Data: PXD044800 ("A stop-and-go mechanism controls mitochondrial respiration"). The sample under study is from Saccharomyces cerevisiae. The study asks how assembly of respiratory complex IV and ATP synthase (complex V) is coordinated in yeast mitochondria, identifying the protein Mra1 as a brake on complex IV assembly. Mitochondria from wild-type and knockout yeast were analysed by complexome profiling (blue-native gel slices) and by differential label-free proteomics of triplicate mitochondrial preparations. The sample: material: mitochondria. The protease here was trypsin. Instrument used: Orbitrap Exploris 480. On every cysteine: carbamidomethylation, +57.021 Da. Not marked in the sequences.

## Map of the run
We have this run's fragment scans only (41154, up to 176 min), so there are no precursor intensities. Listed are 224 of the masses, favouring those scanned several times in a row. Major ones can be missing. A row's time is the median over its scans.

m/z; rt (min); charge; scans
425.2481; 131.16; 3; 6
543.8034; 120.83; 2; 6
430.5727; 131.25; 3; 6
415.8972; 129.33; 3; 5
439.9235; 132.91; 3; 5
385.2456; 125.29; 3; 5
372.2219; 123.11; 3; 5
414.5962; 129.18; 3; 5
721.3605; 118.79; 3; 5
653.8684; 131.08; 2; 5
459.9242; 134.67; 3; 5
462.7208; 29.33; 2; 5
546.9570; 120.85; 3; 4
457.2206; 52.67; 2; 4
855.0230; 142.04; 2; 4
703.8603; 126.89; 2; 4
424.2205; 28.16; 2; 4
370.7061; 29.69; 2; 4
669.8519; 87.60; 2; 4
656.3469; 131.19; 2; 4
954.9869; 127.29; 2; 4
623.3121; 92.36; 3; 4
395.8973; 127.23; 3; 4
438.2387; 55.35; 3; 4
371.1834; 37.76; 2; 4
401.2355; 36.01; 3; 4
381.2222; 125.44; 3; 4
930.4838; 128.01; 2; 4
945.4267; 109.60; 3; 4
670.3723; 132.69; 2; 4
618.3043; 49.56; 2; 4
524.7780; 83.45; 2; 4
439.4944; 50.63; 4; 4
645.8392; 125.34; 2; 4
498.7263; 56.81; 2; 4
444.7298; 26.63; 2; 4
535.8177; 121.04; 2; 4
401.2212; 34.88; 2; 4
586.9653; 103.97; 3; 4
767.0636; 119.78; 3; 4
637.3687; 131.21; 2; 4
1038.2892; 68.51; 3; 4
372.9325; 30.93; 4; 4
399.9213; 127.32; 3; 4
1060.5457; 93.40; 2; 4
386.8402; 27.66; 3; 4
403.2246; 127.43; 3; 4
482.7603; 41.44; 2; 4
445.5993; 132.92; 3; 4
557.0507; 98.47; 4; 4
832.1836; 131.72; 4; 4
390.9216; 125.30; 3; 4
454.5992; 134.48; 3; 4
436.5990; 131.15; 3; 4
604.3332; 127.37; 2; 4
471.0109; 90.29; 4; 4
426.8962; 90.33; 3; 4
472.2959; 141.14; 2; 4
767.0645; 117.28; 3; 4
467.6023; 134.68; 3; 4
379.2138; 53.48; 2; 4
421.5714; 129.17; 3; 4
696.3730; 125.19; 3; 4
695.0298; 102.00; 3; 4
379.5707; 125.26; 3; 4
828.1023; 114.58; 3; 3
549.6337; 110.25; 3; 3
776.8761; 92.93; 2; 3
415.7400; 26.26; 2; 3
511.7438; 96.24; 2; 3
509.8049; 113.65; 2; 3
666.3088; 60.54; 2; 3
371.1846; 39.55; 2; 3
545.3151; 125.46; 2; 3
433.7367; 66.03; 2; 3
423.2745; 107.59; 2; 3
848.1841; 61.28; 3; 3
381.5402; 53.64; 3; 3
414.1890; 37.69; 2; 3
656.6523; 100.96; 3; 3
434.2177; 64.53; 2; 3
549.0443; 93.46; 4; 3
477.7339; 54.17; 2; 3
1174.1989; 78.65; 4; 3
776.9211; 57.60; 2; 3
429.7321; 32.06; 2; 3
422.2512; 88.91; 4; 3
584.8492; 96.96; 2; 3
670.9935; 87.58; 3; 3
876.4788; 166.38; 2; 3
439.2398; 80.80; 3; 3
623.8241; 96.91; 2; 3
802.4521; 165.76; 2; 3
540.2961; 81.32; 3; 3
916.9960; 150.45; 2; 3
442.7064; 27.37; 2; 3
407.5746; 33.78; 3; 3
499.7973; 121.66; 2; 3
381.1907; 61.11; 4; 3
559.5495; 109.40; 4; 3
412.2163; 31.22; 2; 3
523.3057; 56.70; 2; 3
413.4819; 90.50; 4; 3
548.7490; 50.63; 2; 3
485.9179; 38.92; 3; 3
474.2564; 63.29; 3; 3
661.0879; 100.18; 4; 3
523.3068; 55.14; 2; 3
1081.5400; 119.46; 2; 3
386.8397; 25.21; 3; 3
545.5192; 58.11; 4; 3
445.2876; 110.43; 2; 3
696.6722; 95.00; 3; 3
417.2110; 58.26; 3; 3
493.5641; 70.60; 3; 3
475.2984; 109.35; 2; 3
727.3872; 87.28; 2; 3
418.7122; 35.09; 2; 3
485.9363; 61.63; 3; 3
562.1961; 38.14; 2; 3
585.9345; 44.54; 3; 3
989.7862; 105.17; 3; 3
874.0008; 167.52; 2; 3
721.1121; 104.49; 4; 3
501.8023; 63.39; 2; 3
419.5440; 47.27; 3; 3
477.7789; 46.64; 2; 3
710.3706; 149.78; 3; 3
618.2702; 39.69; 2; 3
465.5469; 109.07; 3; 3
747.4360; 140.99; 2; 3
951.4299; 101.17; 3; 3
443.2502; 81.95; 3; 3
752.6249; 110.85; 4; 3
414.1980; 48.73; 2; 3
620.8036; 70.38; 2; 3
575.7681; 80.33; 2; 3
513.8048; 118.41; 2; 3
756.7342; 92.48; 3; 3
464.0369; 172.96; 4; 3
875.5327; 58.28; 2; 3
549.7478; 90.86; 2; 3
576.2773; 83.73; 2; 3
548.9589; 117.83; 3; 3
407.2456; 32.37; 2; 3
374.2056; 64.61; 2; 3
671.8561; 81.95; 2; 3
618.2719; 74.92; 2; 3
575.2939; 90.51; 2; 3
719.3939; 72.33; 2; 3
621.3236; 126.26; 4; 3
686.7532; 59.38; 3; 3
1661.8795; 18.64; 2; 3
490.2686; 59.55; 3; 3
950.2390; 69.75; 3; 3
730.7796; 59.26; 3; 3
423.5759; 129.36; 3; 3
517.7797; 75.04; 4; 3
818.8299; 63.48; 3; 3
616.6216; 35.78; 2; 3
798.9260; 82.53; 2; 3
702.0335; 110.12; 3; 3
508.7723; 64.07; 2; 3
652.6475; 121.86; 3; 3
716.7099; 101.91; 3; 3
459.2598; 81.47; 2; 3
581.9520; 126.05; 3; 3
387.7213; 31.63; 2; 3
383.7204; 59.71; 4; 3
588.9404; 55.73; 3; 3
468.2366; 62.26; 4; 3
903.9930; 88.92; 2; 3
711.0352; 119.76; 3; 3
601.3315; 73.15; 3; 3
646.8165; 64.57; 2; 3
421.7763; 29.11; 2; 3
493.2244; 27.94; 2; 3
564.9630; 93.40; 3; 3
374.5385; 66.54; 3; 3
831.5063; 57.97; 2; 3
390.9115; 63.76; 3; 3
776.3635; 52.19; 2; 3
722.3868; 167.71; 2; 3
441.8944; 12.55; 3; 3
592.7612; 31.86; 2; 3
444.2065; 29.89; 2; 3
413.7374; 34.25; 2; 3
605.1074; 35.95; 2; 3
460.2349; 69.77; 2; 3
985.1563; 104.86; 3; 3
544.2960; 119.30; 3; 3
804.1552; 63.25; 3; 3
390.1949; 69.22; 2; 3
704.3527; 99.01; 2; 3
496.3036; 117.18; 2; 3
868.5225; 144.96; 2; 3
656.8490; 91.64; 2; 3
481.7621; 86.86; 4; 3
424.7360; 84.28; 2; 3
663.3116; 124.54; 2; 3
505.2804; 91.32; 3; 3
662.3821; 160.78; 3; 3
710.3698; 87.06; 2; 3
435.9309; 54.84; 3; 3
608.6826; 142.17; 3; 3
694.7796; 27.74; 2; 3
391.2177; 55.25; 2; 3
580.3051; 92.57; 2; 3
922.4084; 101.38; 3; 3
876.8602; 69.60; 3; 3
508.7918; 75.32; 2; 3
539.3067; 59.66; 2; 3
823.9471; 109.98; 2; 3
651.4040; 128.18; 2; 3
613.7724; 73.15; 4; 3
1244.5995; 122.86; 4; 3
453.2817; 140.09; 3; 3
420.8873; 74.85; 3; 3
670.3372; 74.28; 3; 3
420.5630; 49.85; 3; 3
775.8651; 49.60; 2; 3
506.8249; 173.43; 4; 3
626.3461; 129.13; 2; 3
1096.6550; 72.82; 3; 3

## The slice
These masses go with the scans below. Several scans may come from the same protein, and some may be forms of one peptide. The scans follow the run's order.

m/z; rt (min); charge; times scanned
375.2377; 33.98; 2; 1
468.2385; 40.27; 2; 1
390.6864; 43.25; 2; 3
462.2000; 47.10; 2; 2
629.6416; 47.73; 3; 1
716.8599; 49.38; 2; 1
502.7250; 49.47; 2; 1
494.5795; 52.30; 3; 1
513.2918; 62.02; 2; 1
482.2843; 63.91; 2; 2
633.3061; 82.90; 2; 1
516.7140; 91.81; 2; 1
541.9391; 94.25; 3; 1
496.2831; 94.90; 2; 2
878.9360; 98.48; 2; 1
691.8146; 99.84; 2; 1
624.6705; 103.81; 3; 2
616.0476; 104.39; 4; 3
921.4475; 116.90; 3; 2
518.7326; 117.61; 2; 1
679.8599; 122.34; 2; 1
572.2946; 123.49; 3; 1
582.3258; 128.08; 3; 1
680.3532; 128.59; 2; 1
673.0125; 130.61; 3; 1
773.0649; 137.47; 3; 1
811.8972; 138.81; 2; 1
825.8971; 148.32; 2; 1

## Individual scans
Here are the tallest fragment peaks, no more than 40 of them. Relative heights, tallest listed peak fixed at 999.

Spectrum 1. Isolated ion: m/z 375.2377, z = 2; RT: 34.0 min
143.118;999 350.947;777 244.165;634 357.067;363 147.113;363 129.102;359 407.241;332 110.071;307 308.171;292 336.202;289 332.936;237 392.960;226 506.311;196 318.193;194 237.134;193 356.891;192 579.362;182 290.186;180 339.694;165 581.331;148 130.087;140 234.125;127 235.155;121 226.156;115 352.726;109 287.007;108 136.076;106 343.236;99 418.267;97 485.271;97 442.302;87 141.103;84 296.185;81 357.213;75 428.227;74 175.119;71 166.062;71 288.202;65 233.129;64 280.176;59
Marked peaks:
110.071 → H immonium
129.102 → y1-H2O
130.087 → y1-NH3
143.118 → a2
147.113 → y1
226.156 → y2-H2O
237.134 → internal HV
244.165 → y2
280.176 → a3
290.186 → y5++
308.171 → b3
336.202 → internal HVV
343.236 → y3
407.241 → b4
442.302 → y4
506.311 → b5
579.362 → y5
Call: GIHVVPK [99%]

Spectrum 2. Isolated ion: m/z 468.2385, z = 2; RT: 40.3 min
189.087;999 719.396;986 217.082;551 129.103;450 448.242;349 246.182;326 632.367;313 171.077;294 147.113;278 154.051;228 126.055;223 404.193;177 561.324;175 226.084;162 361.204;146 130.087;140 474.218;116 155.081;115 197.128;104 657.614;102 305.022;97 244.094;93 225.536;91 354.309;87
Marked peaks:
129.103 → y1-H2O
130.087 → y1-NH3
147.113 → y1
189.087 → a2
217.082 → b2
246.182 → y2
361.204 → y3
448.242 → y4
561.324 → y5
632.367 → y6
719.396 → y7
Call: SESAISDVK [99%]

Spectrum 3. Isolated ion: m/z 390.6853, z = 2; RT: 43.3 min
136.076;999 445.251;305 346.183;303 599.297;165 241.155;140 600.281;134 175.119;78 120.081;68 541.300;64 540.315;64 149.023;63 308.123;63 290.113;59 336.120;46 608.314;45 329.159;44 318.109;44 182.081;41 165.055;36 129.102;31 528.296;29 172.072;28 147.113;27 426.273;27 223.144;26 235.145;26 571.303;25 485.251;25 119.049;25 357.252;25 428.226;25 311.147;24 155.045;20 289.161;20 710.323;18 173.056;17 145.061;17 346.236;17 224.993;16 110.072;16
Marked peaks:
136.076 → Y immonium
172.072 → internal GN
175.119 → y1
289.161 → y2
308.123 → a3
318.109 → b3-H2O
329.159 → y3-NH3
336.120 → b3
346.183 → y3
428.226 → y4-NH3
445.251 → y4
485.251 → y5-NH3
Call: DYGVGNR [50%]; DGYVGNR [40%]
Two adjacent residues could be the other way round.

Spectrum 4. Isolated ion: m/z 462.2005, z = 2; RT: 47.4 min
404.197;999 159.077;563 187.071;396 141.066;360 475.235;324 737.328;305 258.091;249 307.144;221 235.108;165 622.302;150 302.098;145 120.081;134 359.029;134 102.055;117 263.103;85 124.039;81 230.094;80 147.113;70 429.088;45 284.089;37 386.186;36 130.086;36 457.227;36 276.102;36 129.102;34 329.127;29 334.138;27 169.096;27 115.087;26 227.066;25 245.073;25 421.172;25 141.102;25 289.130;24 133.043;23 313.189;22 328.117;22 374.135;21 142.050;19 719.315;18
Marked peaks:
102.055 → E immonium
120.081 → F immonium
129.102 → y1-H2O
130.086 → y1-NH3
133.043 → C(cam) immonium
141.102 → internal AP-CO
147.113 → y1
159.077 → a2
169.096 → internal AP
187.071 → b2
230.094 → internal PC-CO
235.108 → internal DF-CO
258.091 → internal PC
263.103 → internal DF
284.089 → b3-H2O
302.098 → b3
307.144 → y2
329.127 → internal APC
334.138 → internal DFA
386.186 → y3-H2O
404.197 → y3
475.235 → y4
622.302 → y5
719.315 → y6-H2O
737.328 → y6
Call: GEDFAPCK [99%]

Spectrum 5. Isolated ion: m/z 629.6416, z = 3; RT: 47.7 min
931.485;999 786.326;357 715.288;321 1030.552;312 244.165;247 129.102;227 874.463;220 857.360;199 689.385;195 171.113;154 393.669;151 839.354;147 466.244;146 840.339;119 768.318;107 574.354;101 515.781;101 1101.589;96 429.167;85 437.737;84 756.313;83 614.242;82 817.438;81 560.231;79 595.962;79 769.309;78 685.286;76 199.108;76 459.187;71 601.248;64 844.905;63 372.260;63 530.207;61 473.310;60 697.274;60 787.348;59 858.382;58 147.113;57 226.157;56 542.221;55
Marked peaks:
129.102 → y1-H2O
147.113 → y1
171.113 → a2
199.108 → b2
226.157 → y2-H2O
244.165 → y2
372.260 → y3
437.737 → y8++
466.244 → y9++
473.310 → y4
515.781 → y10++
530.207 → b5
574.354 → y5
595.962 → y18+++
601.248 → b6
614.242 → internal PTDDAN
689.385 → y6
697.274 → b7-H2O
715.288 → b7
768.318 → b8-H2O
769.309 → b8-NH3
786.326 → b8
817.438 → y7
839.354 → b9-H2O
840.339 → b9-NH3
844.905 → y17++
857.360 → b9
874.463 → y8
931.485 → y9
1030.552 → y10
1101.589 → y11
Call: TPTDDANAAVGGQDTTKPK [95%]

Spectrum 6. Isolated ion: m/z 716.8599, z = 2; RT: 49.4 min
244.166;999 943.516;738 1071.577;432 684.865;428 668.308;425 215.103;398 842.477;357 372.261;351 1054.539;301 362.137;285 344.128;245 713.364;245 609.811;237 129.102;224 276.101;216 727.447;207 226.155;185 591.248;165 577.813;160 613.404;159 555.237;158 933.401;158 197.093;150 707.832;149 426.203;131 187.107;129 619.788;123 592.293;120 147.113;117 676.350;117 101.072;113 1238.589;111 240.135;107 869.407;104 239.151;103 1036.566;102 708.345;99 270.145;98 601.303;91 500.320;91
Marked peaks:
101.072 → Q immonium
129.102 → y1-H2O
147.113 → y1
187.107 → a2
197.093 → b2-H2O
215.103 → b2
226.155 → y2-H2O
244.166 → y2
276.101 → internal M[Oxidation]Q
344.128 → b3-H2O
362.137 → b3
372.261 → y3
500.320 → y4
577.813 → y10-CH4SO++
591.248 → b5
601.303 → y10-NH3++
609.811 → y10++
613.404 → y5
684.865 → precursor-CH4SO++
708.345 → precursor-NH3++
727.447 → y6
842.477 → y7
869.407 → b8-CH4SO
933.401 → b8
943.516 → y8
1071.577 → y9
Call: [Formyl]-SVM[Oxidation]QTDNLQKPK [85%]

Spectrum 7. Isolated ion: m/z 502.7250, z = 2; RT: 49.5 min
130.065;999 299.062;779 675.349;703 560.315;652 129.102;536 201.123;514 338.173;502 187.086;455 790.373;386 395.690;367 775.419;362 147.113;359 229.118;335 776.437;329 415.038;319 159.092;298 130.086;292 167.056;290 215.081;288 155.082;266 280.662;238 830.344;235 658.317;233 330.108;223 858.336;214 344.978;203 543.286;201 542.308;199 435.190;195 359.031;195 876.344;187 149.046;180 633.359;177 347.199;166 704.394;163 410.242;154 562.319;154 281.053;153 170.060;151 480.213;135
Marked peaks:
129.102 → y1-H2O
130.086 → y1-NH3
147.113 → y1
159.092 → W immonium
187.086 → a1
215.081 → b1
280.662 → y4++
330.108 → b2
338.173 → y5++
395.690 → y6++
542.308 → y4-H2O
543.286 → y4-NH3
560.315 → y4
658.317 → y5-NH3
675.349 → y5
790.373 → y6
830.344 → a6
858.336 → b6
Call: [Formyl]-WDDQREK [80%]

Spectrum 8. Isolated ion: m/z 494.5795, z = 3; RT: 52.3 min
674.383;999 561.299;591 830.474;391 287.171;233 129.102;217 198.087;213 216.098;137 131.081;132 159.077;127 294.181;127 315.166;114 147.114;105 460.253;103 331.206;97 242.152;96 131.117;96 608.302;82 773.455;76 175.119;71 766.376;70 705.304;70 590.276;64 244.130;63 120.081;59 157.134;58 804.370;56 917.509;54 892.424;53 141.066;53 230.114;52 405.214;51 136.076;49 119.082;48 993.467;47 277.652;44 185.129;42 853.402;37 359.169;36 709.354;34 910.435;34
Marked peaks:
120.081 → F immonium
129.102 → y1-H2O
147.114 → y1
242.152 → b2
294.181 → y2
405.214 → y3-H2O
608.302 → y5
709.354 → y6
766.376 → y7
853.402 → y8
892.424 → y9-H2O
910.435 → y9
993.467 → y10-H2O
Call: LQTQTGSGTNAEFK [99%]

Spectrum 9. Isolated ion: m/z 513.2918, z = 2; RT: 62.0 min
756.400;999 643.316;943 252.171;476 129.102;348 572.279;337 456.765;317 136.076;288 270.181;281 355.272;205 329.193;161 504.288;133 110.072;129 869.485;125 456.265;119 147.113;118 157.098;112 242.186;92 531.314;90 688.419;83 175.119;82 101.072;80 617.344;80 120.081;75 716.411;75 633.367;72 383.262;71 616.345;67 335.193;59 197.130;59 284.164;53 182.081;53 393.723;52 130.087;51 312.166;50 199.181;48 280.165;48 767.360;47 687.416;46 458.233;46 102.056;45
Marked peaks:
102.056 → E immonium
129.102 → a1
157.098 → b1
175.119 → y1
242.186 → a2
252.171 → b2-H2O
270.181 → b2
312.166 → y3-NH3
329.193 → y3
355.272 → a3
383.262 → b3
458.233 → y4
504.288 → precursor-H2O++
572.279 → y5
643.316 → y6
756.400 → y7
869.485 → y8
Call: [Formyl]-KLLANEGPR [70%]; K[Formyl]LLANEGPR [20%]
The site of the modification is ambiguous.

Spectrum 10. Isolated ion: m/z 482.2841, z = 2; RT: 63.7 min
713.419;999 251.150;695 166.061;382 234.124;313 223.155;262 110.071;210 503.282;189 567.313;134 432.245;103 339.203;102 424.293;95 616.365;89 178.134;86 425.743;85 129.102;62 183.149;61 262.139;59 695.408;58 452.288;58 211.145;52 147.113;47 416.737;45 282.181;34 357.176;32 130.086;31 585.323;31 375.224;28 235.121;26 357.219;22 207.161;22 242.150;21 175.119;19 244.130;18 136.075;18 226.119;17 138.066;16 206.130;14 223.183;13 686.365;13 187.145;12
Marked peaks:
110.071 → H immonium
129.102 → y1-H2O
130.086 → y1-NH3
147.113 → y1
183.149 → internal PL-CO
211.145 → internal PL
223.155 → a2
235.121 → internal HP
242.150 → internal LAG
244.130 → y2-H2O
251.150 → b2
262.139 → y2
282.181 → internal PLA
339.203 → internal PLAG
357.176 → internal AGLD
375.224 → y3
416.737 → y8-H2O++
425.743 → y8++
432.245 → y4
452.288 → internal PLAGL
503.282 → y5
567.313 → internal PLAGLD
616.365 → y6
695.408 → y7-H2O
713.419 → y7
Call: LHPLAGLDK [99%]

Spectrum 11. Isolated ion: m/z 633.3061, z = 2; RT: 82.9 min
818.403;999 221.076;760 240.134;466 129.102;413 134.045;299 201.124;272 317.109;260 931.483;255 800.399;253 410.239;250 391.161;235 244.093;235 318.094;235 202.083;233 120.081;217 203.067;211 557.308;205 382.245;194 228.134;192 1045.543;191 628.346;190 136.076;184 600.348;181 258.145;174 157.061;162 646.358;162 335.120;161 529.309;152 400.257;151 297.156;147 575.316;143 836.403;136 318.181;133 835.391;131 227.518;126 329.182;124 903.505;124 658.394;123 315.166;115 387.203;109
Marked peaks:
120.081 → F immonium
134.045 → y1
202.083 → internal NS
203.067 → y2-H2O
221.076 → y2
228.134 → internal IN
240.134 → b2-H2O
244.093 → internal AGD
258.145 → b2
297.156 → b3-H2O
315.166 → b3
317.109 → y3-H2O
318.094 → y3-NH3
318.181 → internal GIF
335.120 → y3
391.161 → internal FAGD
410.239 → b4-H2O
557.308 → b5-H2O
575.316 → b5
628.346 → b6-H2O
646.358 → b6
800.399 → b8-H2O
818.403 → b8
931.483 → b9
1045.543 → b10
Call: EKGIFAGDINSD [99%]

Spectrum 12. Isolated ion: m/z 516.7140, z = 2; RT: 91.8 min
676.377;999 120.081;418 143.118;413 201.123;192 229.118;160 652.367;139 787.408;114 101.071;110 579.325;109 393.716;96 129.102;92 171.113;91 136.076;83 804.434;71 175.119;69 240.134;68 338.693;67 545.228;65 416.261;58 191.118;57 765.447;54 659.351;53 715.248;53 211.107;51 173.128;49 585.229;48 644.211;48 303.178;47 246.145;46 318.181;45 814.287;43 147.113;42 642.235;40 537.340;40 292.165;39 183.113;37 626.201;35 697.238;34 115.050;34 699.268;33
Marked peaks:
120.081 → F immonium
143.118 → a2
171.113 → b2
318.181 → b3
585.229 → b6
626.201 → y6-H2O
644.211 → y6
697.238 → y7-H2O
715.248 → y7
Call: GIFAGDINSD and an aluminium ion in place of three protons (+23.958 Da), position not fixed by the fragments [40%]

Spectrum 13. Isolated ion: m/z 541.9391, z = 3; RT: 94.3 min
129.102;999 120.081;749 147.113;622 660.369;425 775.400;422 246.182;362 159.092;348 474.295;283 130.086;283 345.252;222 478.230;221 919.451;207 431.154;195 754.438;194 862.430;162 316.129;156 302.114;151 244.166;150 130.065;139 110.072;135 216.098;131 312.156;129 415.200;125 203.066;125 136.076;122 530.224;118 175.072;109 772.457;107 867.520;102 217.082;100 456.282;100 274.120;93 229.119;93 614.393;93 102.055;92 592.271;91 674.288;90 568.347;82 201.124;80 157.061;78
Marked peaks:
102.055 → E immonium
120.081 → F immonium
129.102 → y1-H2O
130.086 → y1-NH3
147.113 → y1
159.092 → W immonium
175.072 → internal DS-CO
201.124 → internal EV-CO
203.066 → internal DS
229.119 → internal EV
246.182 → y2
274.120 → internal DW-CO
302.114 → internal DW
316.129 → internal WE
345.252 → y3
415.200 → internal WEV
431.154 → internal DWE
456.282 → y4-H2O
474.295 → y4
478.230 → internal KDSF
530.224 → internal DWEV
660.369 → y5
775.400 → y6
862.430 → y7
919.451 → y8
Call: IKDSFNGSDWEVVK [99%]

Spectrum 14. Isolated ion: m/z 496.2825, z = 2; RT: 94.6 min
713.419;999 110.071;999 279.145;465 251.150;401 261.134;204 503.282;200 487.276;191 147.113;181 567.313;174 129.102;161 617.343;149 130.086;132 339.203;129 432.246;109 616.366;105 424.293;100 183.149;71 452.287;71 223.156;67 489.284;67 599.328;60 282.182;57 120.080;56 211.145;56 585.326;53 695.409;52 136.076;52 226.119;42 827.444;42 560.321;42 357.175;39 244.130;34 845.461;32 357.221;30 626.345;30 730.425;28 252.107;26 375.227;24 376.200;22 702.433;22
Compared with scan 10, this peptide measures about 28.00 Da heavier. Recurring here: scan 10's y1, y3, y4, y5, y6 and y7. Moved by the same mass: that scan's b2 to 279.145.
Marked peaks:
110.071 → H immonium
129.102 → y1-H2O
130.086 → y1-NH3
147.113 → y1
183.149 → internal PL-CO
211.145 → internal PL
244.130 → y2-H2O
251.150 → a2
261.134 → b2-H2O
279.145 → b2
282.182 → internal PLA
339.203 → internal PLAG
357.175 → internal AGLD
375.227 → y3
376.200 → b3
432.246 → y4
452.287 → internal PLAGL
487.276 → precursor-H2O++
489.284 → b4
503.282 → y5
560.321 → b5
567.313 → internal PLAGLD
599.328 → b6-H2O
616.366 → y6
617.343 → b6
695.409 → y7-H2O
702.433 → a7
713.419 → y7
730.425 → b7
827.444 → b8-H2O
Call: [Formyl]-LHPLAGLDK [85%]

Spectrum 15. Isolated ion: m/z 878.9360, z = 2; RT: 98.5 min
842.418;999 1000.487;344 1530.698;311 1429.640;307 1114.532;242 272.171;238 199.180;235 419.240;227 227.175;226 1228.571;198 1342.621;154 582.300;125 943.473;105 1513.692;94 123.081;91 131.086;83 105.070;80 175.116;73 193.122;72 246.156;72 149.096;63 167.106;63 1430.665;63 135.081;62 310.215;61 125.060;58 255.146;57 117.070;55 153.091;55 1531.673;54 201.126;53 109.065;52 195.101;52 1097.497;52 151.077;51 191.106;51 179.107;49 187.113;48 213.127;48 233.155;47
Marked peaks:
175.116 → y1
199.180 → a2
227.175 → b2
255.146 → y2-NH3
272.171 → y2
310.215 → b3-H2O
419.240 → y3
582.300 → y4
842.418 → y6
943.473 → y7
1000.487 → y8
1097.497 → y9-NH3
1114.532 → y9
1228.571 → y10
1342.621 → y11
1429.640 → y12
1530.698 → y13
Call: ILTSNNNGTPYYFPR [99%]

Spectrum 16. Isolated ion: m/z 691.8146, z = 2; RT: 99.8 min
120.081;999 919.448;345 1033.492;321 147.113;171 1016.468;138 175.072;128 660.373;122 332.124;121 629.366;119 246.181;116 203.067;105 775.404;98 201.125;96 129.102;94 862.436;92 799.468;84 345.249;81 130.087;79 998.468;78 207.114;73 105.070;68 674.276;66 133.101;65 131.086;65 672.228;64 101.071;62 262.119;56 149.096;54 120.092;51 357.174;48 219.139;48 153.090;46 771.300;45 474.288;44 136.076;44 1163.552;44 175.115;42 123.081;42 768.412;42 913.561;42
Against scan 13, this peptide measures about 241.18 Da lighter. Shared peaks include scan 13's y1, y2, y3, y4, y5, y6, y7 and y8.
Marked peaks:
120.081 → F immonium
129.102 → y1-H2O
130.087 → y1-NH3
147.113 → y1
175.072 → a2
203.067 → b2
246.181 → y2
262.119 → internal FN
332.124 → b3-H2O
345.249 → y3
474.288 → y4
660.373 → y5
775.404 → y6
862.436 → y7
919.448 → y8
1016.468 → y9-NH3
1033.492 → y9
1163.552 → y10-NH3
Call: DSFNGSDWEVVK [99%]

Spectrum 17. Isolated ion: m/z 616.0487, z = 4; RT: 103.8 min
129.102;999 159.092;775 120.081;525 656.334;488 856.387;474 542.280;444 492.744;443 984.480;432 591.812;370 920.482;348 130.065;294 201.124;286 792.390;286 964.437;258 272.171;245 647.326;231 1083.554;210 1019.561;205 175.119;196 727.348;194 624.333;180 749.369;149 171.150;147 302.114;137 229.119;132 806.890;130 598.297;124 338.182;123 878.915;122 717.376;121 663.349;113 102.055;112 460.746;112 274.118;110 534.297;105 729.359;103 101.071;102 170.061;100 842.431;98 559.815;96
Marked peaks:
102.055 → E immonium
120.081 → F immonium
159.092 → W immonium
175.119 → y1
201.124 → internal EV-CO
229.119 → internal EV
274.118 → internal DW-CO
302.114 → internal DW
338.182 → y2
460.746 → y7-CH4SO++
492.744 → y7++
542.280 → y8++
559.815 → y9-CH4SO++
591.812 → y9++
598.297 → y4
624.333 → y10-CH4SO++
647.326 → y10-H2O++
656.334 → y10++
663.349 → y5-CH4SO
717.376 → y11-CH4SO++
727.348 → y5
749.369 → y11++
792.390 → y6-CH4SO
806.890 → y12++
856.387 → y6
878.915 → y14++
920.482 → y7-CH4SO
964.437 → b9
984.480 → y7
1083.554 → y8
Call: IKDSFNGSDWEVVKEEM[Oxidation]IYR [98%]

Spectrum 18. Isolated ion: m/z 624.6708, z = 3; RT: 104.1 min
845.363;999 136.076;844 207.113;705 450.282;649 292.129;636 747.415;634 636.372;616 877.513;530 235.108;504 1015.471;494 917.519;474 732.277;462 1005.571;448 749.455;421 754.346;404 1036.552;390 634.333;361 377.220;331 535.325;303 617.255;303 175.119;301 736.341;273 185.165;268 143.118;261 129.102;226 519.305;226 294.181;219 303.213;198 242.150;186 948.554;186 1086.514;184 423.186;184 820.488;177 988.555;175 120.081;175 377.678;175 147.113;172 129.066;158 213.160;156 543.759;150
Marked peaks:
120.081 → F immonium
129.102 → y1-H2O
147.113 → y1
242.150 → internal IGA
294.181 → y2
377.678 → b8++
535.325 → y5
636.372 → y6
736.341 → b8-H2O
749.455 → y7
754.346 → b8
820.488 → y8
877.513 → y9
948.554 → y10
1005.571 → y11
Call: GKHDTAGSIGAGALTGALFK [99%]

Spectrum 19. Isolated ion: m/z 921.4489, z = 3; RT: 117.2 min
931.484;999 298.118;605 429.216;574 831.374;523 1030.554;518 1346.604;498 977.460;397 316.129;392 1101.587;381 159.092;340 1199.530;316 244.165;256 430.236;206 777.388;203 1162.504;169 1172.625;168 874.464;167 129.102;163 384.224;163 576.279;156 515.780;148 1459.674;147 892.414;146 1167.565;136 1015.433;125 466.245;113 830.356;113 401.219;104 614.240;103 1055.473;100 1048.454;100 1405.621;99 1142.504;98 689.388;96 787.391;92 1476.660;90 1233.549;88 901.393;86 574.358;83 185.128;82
Compared with scan 5, this peptide measures about 875.42 Da heavier. Shared peaks include that scan's y5, y6, y8, y9, y9++, y10, y10++ and y11. Moved by the same mass: that scan's b5 to 1405.621 (b12 here), b6 to 1476.660 (b13 here).
Marked peaks:
129.102 → y1-H2O
159.092 → W immonium
244.165 → y2
298.118 → b2-H2O
316.129 → b2
401.219 → a3
429.216 → b3
466.245 → y9++
515.780 → y10++
574.358 → y5
576.279 → b4
614.240 → internal PTDDAN
689.388 → y6
831.374 → b15++
874.464 → y8
931.484 → y9
977.460 → b8
1030.554 → y10
1101.587 → y11
1167.565 → y23++
1172.625 → y12
1405.621 → b12
1476.660 → b13
Call: [Acetyl]-SWLFGDKTPTDDANAAVGGQDTTKPK [99%]

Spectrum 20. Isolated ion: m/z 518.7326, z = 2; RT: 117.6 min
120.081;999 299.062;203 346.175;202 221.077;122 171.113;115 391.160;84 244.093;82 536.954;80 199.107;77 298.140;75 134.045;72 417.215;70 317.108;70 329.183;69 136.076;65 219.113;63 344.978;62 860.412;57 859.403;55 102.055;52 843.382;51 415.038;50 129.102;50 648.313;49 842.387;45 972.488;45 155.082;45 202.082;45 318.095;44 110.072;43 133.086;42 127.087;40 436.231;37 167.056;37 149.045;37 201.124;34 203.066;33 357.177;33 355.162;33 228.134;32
Compared with scan 11, this peptide measures about 229.15 Da lighter. The peaks in common include that scan's y1 and y2. Shifted by that mass: that scan's b5 to 346.175 (b3 here), b6 to 417.215 (b4 here).
Marked peaks:
120.081 → F immonium
134.045 → y1
171.113 → a2
199.107 → b2
202.082 → internal NS
203.066 → y2-H2O
219.113 → internal FA
221.077 → y2
228.134 → internal IN
244.093 → internal AGD
317.108 → y3-H2O
318.095 → y3-NH3
346.175 → b3
357.177 → internal AGDI
391.160 → internal FAGD
417.215 → b4
Call: [Formyl]-GIFAGDINSD [85%]

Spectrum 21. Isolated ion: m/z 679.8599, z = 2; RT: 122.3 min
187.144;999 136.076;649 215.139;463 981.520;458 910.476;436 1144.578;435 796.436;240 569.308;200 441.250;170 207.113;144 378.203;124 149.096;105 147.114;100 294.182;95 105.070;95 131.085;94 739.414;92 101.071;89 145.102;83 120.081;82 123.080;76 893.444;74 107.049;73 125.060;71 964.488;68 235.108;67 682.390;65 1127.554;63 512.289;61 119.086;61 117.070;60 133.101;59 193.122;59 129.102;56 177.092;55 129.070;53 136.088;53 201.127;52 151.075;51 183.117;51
Marked peaks:
120.081 → F immonium
129.102 → y1-H2O
136.076 → Y immonium
147.114 → y1
187.144 → a2
207.113 → internal YA-CO
215.139 → b2
235.108 → internal YA
294.182 → y2
378.203 → b3
441.250 → y3
512.289 → y4
569.308 → y5
682.390 → y6
739.414 → y7
796.436 → y8
893.444 → y9-NH3
910.476 → y9
964.488 → y10-NH3
981.520 → y10
1127.554 → y11-NH3
1144.578 → y11
Call: TLYANGGIGAFFK [99%]

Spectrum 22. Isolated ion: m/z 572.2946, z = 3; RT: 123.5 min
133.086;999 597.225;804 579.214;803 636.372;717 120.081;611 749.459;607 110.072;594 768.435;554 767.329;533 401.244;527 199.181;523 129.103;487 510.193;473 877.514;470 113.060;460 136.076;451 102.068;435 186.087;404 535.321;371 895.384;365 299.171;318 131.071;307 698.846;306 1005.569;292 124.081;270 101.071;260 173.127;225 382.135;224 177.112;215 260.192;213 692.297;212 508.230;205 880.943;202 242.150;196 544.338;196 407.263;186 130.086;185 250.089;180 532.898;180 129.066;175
Against scan 18, the neutral mass is about 157.13 Da lighter. The peaks in common include scan 18's y5, y6, y7, y9 and y11. Shifted by that mass: that scan's b8 to 597.225 (b6 here).
Marked peaks:
101.071 → internal AG-CO
110.072 → H immonium
120.081 → F immonium
129.066 → internal AG
129.103 → y1-H2O
130.086 → y1-NH3
186.087 → internal GAG
242.150 → internal IGA
299.171 → internal IGAG
382.135 → b3
407.263 → y3
510.193 → b5
535.321 → y5
579.214 → b6-H2O
597.225 → b6
636.372 → y6
692.297 → b7-H2O
749.459 → y7
767.329 → b8
877.514 → y9
895.384 → b10
1005.569 → y11
Call: [Formyl]-HDTAGSIGAGALTGALFK [80%]

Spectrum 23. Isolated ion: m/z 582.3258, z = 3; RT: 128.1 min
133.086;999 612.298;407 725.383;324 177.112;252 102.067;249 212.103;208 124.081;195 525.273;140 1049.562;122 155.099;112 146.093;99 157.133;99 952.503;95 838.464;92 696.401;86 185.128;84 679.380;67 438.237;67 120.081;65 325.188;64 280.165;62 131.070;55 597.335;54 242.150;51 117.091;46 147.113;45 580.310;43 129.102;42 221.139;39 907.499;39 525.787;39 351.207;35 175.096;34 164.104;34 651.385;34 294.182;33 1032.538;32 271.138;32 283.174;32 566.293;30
Marked peaks:
120.081 → F immonium
129.102 → y1-H2O
147.113 → y1
157.133 → a2
185.128 → b2
212.103 → internal PN
242.150 → internal LQ
271.138 → internal NGV
294.182 → y2
325.188 → internal PNI
351.207 → y3
438.237 → y4
525.273 → y5
580.310 → b6-NH3
597.335 → b6
612.298 → y6
679.380 → b7-NH3
696.401 → b7
725.383 → y7
838.464 → y8
907.499 → b9
952.503 → y9
1032.538 → y10-NH3
1049.562 → y10
Call: ALLQNGVPNILSSSGFK [99%]

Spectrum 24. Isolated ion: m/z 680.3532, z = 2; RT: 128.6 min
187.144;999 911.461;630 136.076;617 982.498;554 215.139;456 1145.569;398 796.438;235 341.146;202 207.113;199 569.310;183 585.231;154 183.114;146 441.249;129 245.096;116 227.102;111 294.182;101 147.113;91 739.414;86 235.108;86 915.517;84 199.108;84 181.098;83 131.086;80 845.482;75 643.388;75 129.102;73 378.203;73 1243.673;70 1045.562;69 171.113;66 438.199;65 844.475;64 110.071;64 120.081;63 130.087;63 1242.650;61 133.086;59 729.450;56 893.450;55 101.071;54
Relative to scan 21, this peptide measures about 0.99 Da heavier. The peaks in common include scan 21's b2, b3, y1, y2, y3, y5, y7 and y8. Shifted by that mass: scan 21's y9 to 911.461, y10 to 982.498, y11 to 1145.569.
Marked peaks:
120.081 → F immonium
129.102 → y1-H2O
130.087 → y1-NH3
136.076 → Y immonium
147.113 → y1
171.113 → internal GI
187.144 → a2
207.113 → internal YA-CO
215.139 → b2
235.108 → internal YA
294.182 → y2
378.203 → b3
441.249 → y3
569.310 → y5
739.414 → y7
796.438 → y8
911.461 → y9
982.498 → y10
1145.569 → y11
Call: TLYAN[Deamidated]GGIGAFFK [99%]

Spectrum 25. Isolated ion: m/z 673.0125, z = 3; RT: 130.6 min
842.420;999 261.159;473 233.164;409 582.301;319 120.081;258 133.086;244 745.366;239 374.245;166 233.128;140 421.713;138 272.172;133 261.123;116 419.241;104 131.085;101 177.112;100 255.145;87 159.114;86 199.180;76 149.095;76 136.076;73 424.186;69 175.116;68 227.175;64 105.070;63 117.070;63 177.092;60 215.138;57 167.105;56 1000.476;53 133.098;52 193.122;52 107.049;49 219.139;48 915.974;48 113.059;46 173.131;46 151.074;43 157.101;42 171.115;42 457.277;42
Against scan 15, the neutral mass is about 260.16 Da heavier. The peaks in common include scan 15's y1, y2, y3, y4 and y6.
Marked peaks:
120.081 → F immonium
136.076 → Y immonium
175.116 → y1
199.180 → internal IL-CO
215.138 → internal LT
227.175 → internal IL
233.128 → internal PY-CO
233.164 → a2
255.145 → y2-NH3
261.123 → internal PY
261.159 → b2
272.172 → y2
374.245 → b3
419.241 → y3
421.713 → y6++
424.186 → internal PYY
582.301 → y4
745.366 → y5
842.420 → y6
Call: LFILTSNNNGTPYYFPR [99%]

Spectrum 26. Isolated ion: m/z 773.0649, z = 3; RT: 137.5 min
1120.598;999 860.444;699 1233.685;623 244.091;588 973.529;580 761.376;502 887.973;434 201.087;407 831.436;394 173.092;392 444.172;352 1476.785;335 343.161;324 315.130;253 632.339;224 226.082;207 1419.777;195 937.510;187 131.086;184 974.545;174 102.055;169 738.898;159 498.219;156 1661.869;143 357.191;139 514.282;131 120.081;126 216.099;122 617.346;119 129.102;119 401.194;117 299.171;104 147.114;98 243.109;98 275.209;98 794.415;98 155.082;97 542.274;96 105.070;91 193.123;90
Marked peaks:
102.055 → E immonium
120.081 → F immonium
129.102 → y1-H2O
147.114 → y1
173.092 → a2
201.087 → b2
216.099 → internal EN-CO
226.082 → internal EN-H2O
243.109 → internal GQG
244.091 → internal EN
275.209 → y2
299.171 → internal LGQ
315.130 → b3
343.161 → internal NEV
357.191 → internal GWL
444.172 → b4
617.346 → y10++
632.339 → y5
738.898 → y12++
761.376 → y6
794.415 → y13-NH3++
831.436 → y14++
860.444 → y7
887.973 → y15++
937.510 → y16++
973.529 → y8
1120.598 → y9
1233.685 → y10
1419.777 → y11
1476.785 → y12
1661.869 → y14
Call: AENEVLGQGWLFLVENNEKK [99%]

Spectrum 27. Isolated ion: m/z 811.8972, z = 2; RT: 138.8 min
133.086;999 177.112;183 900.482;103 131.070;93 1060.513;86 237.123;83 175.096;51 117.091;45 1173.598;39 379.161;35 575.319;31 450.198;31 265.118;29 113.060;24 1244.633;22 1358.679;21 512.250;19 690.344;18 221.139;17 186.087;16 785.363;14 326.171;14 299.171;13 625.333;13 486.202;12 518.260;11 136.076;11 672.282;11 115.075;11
Marked peaks:
136.076 → Y immonium
237.123 → a2
265.118 → b2
299.171 → internal NAL
326.171 → internal PLD
379.161 → b3
450.198 → b4
486.202 → internal CPLD
512.250 → internal PLDW
575.319 → y4
625.333 → internal PLDWI
690.344 → y5
900.482 → y7
1060.513 → y8
1173.598 → y9
1244.633 → y10
1358.679 → y11
Call: TYNALCPLDWIEK [99%]

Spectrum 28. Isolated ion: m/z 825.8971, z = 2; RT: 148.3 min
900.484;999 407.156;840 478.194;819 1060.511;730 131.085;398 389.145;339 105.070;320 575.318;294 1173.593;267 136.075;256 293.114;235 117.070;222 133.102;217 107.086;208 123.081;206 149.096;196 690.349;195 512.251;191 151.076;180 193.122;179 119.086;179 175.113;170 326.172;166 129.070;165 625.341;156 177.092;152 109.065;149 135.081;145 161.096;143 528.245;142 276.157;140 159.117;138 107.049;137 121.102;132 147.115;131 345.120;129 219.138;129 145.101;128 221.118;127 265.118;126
Compared with scan 27, this peptide measures about 28.00 Da heavier. The peaks in common include that scan's y4, y5, y7, y8 and y9. Moved by the same mass: that scan's b2 to 293.114, b3 to 407.156, b4 to 478.194.
Marked peaks:
136.075 → Y immonium
147.115 → y1
265.118 → a2
276.157 → y2
293.114 → b2
326.172 → internal PLD
389.145 → b3-H2O
407.156 → b3
478.194 → b4
512.251 → internal PLDW
575.318 → y4
690.349 → y5
900.484 → y7
1060.511 → y8
1173.593 → y9
Call: [Formyl]-TYNALCPLDWIEK [85%]

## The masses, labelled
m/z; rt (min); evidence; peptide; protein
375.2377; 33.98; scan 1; GIHVVPK; RSM26
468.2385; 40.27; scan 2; SESAISDVK; MFM1
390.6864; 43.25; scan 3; DYGVGNR (uncertain); RSM26, if the peptide is right
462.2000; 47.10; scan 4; GEDFAPCK; COX12
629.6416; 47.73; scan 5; TPTDDANAAVGGQDTTKPK; TIM23
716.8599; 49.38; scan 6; [Formyl]-SVM[Oxidation]QTDNLQKPK; YMC1
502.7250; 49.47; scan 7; [Formyl]-WDDQREK (uncertain); COX12, if the peptide is right
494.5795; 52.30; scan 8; LQTQTGSGTNAEFK; YMC1
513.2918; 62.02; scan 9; [Formyl]-KLLANEGPR (site uncertain); YMC1
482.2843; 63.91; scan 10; LHPLAGLDK; TIM23
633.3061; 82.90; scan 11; EKGIFAGDINSD; COX12
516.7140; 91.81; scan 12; GIFAGDINSD, carrying an aluminium ion in place of three protons (+23.958 Da) at an undetermined site (only a guess); COX12, if the peptide is right
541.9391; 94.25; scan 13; IKDSFNGSDWEVVK; RSM26
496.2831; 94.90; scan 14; [Formyl]-LHPLAGLDK; TIM23
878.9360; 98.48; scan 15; ILTSNNNGTPYYFPR; RSM26
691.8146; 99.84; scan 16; DSFNGSDWEVVK; RSM26
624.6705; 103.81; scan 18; GKHDTAGSIGAGALTGALFK; TIM23
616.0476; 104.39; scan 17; IKDSFNGSDWEVVKEEM[Oxidation]IYR; RSM26
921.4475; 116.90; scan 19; [Acetyl]-SWLFGDKTPTDDANAAVGGQDTTKPK; TIM23
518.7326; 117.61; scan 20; [Formyl]-GIFAGDINSD; COX12
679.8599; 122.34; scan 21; TLYANGGIGAFFK; YMC1
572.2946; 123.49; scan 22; [Formyl]-HDTAGSIGAGALTGALFK (uncertain); TIM23, if the peptide is right
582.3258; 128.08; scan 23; ALLQNGVPNILSSSGFK; RSM26
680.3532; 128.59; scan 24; TLYAN[Deamidated]GGIGAFFK; YMC1
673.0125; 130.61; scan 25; LFILTSNNNGTPYYFPR; RSM26
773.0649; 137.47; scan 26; AENEVLGQGWLFLVENNEKK; RSM26
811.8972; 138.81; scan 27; TYNALCPLDWIEK; COX12
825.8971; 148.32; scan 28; [Formyl]-TYNALCPLDWIEK; COX12

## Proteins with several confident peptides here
- Scans 1, 13, 15, 16, 17, 23, 25 and 26: 8 peptides of Small ribosomal subunit protein mS42 (RSM26, P47141). These scans cover residues 7-13, 19-35 and 123-179 of its 266 residues. Scan 3 may belong here too.
- Scans 4, 11, 20, 27 and 28: 4 peptides of Cytochrome c oxidase subunit 12, mitochondrial (COX12, Q01519). These scans cover residues 42-49, 54-66 and 72-83 of its 83 residues. Scans 7 and 12 may belong here too.
- Scans 5, 10, 14, 18 and 19: 4 peptides of Mitochondrial import inner membrane translocase subunit TIM23 (TIM23, P32897). These scans cover residues 2-27, 58-66 and 171-190 of its 222 residues. Scan 22 may belong here too.
- Scans 6, 8, 9, 21 and 24: 4 peptides of Mitochondrial glycine transporter YMC1 (YMC1, P32331). These scans cover residues 68-76, 148-161, 245-256 and 267-279 of its 307 residues.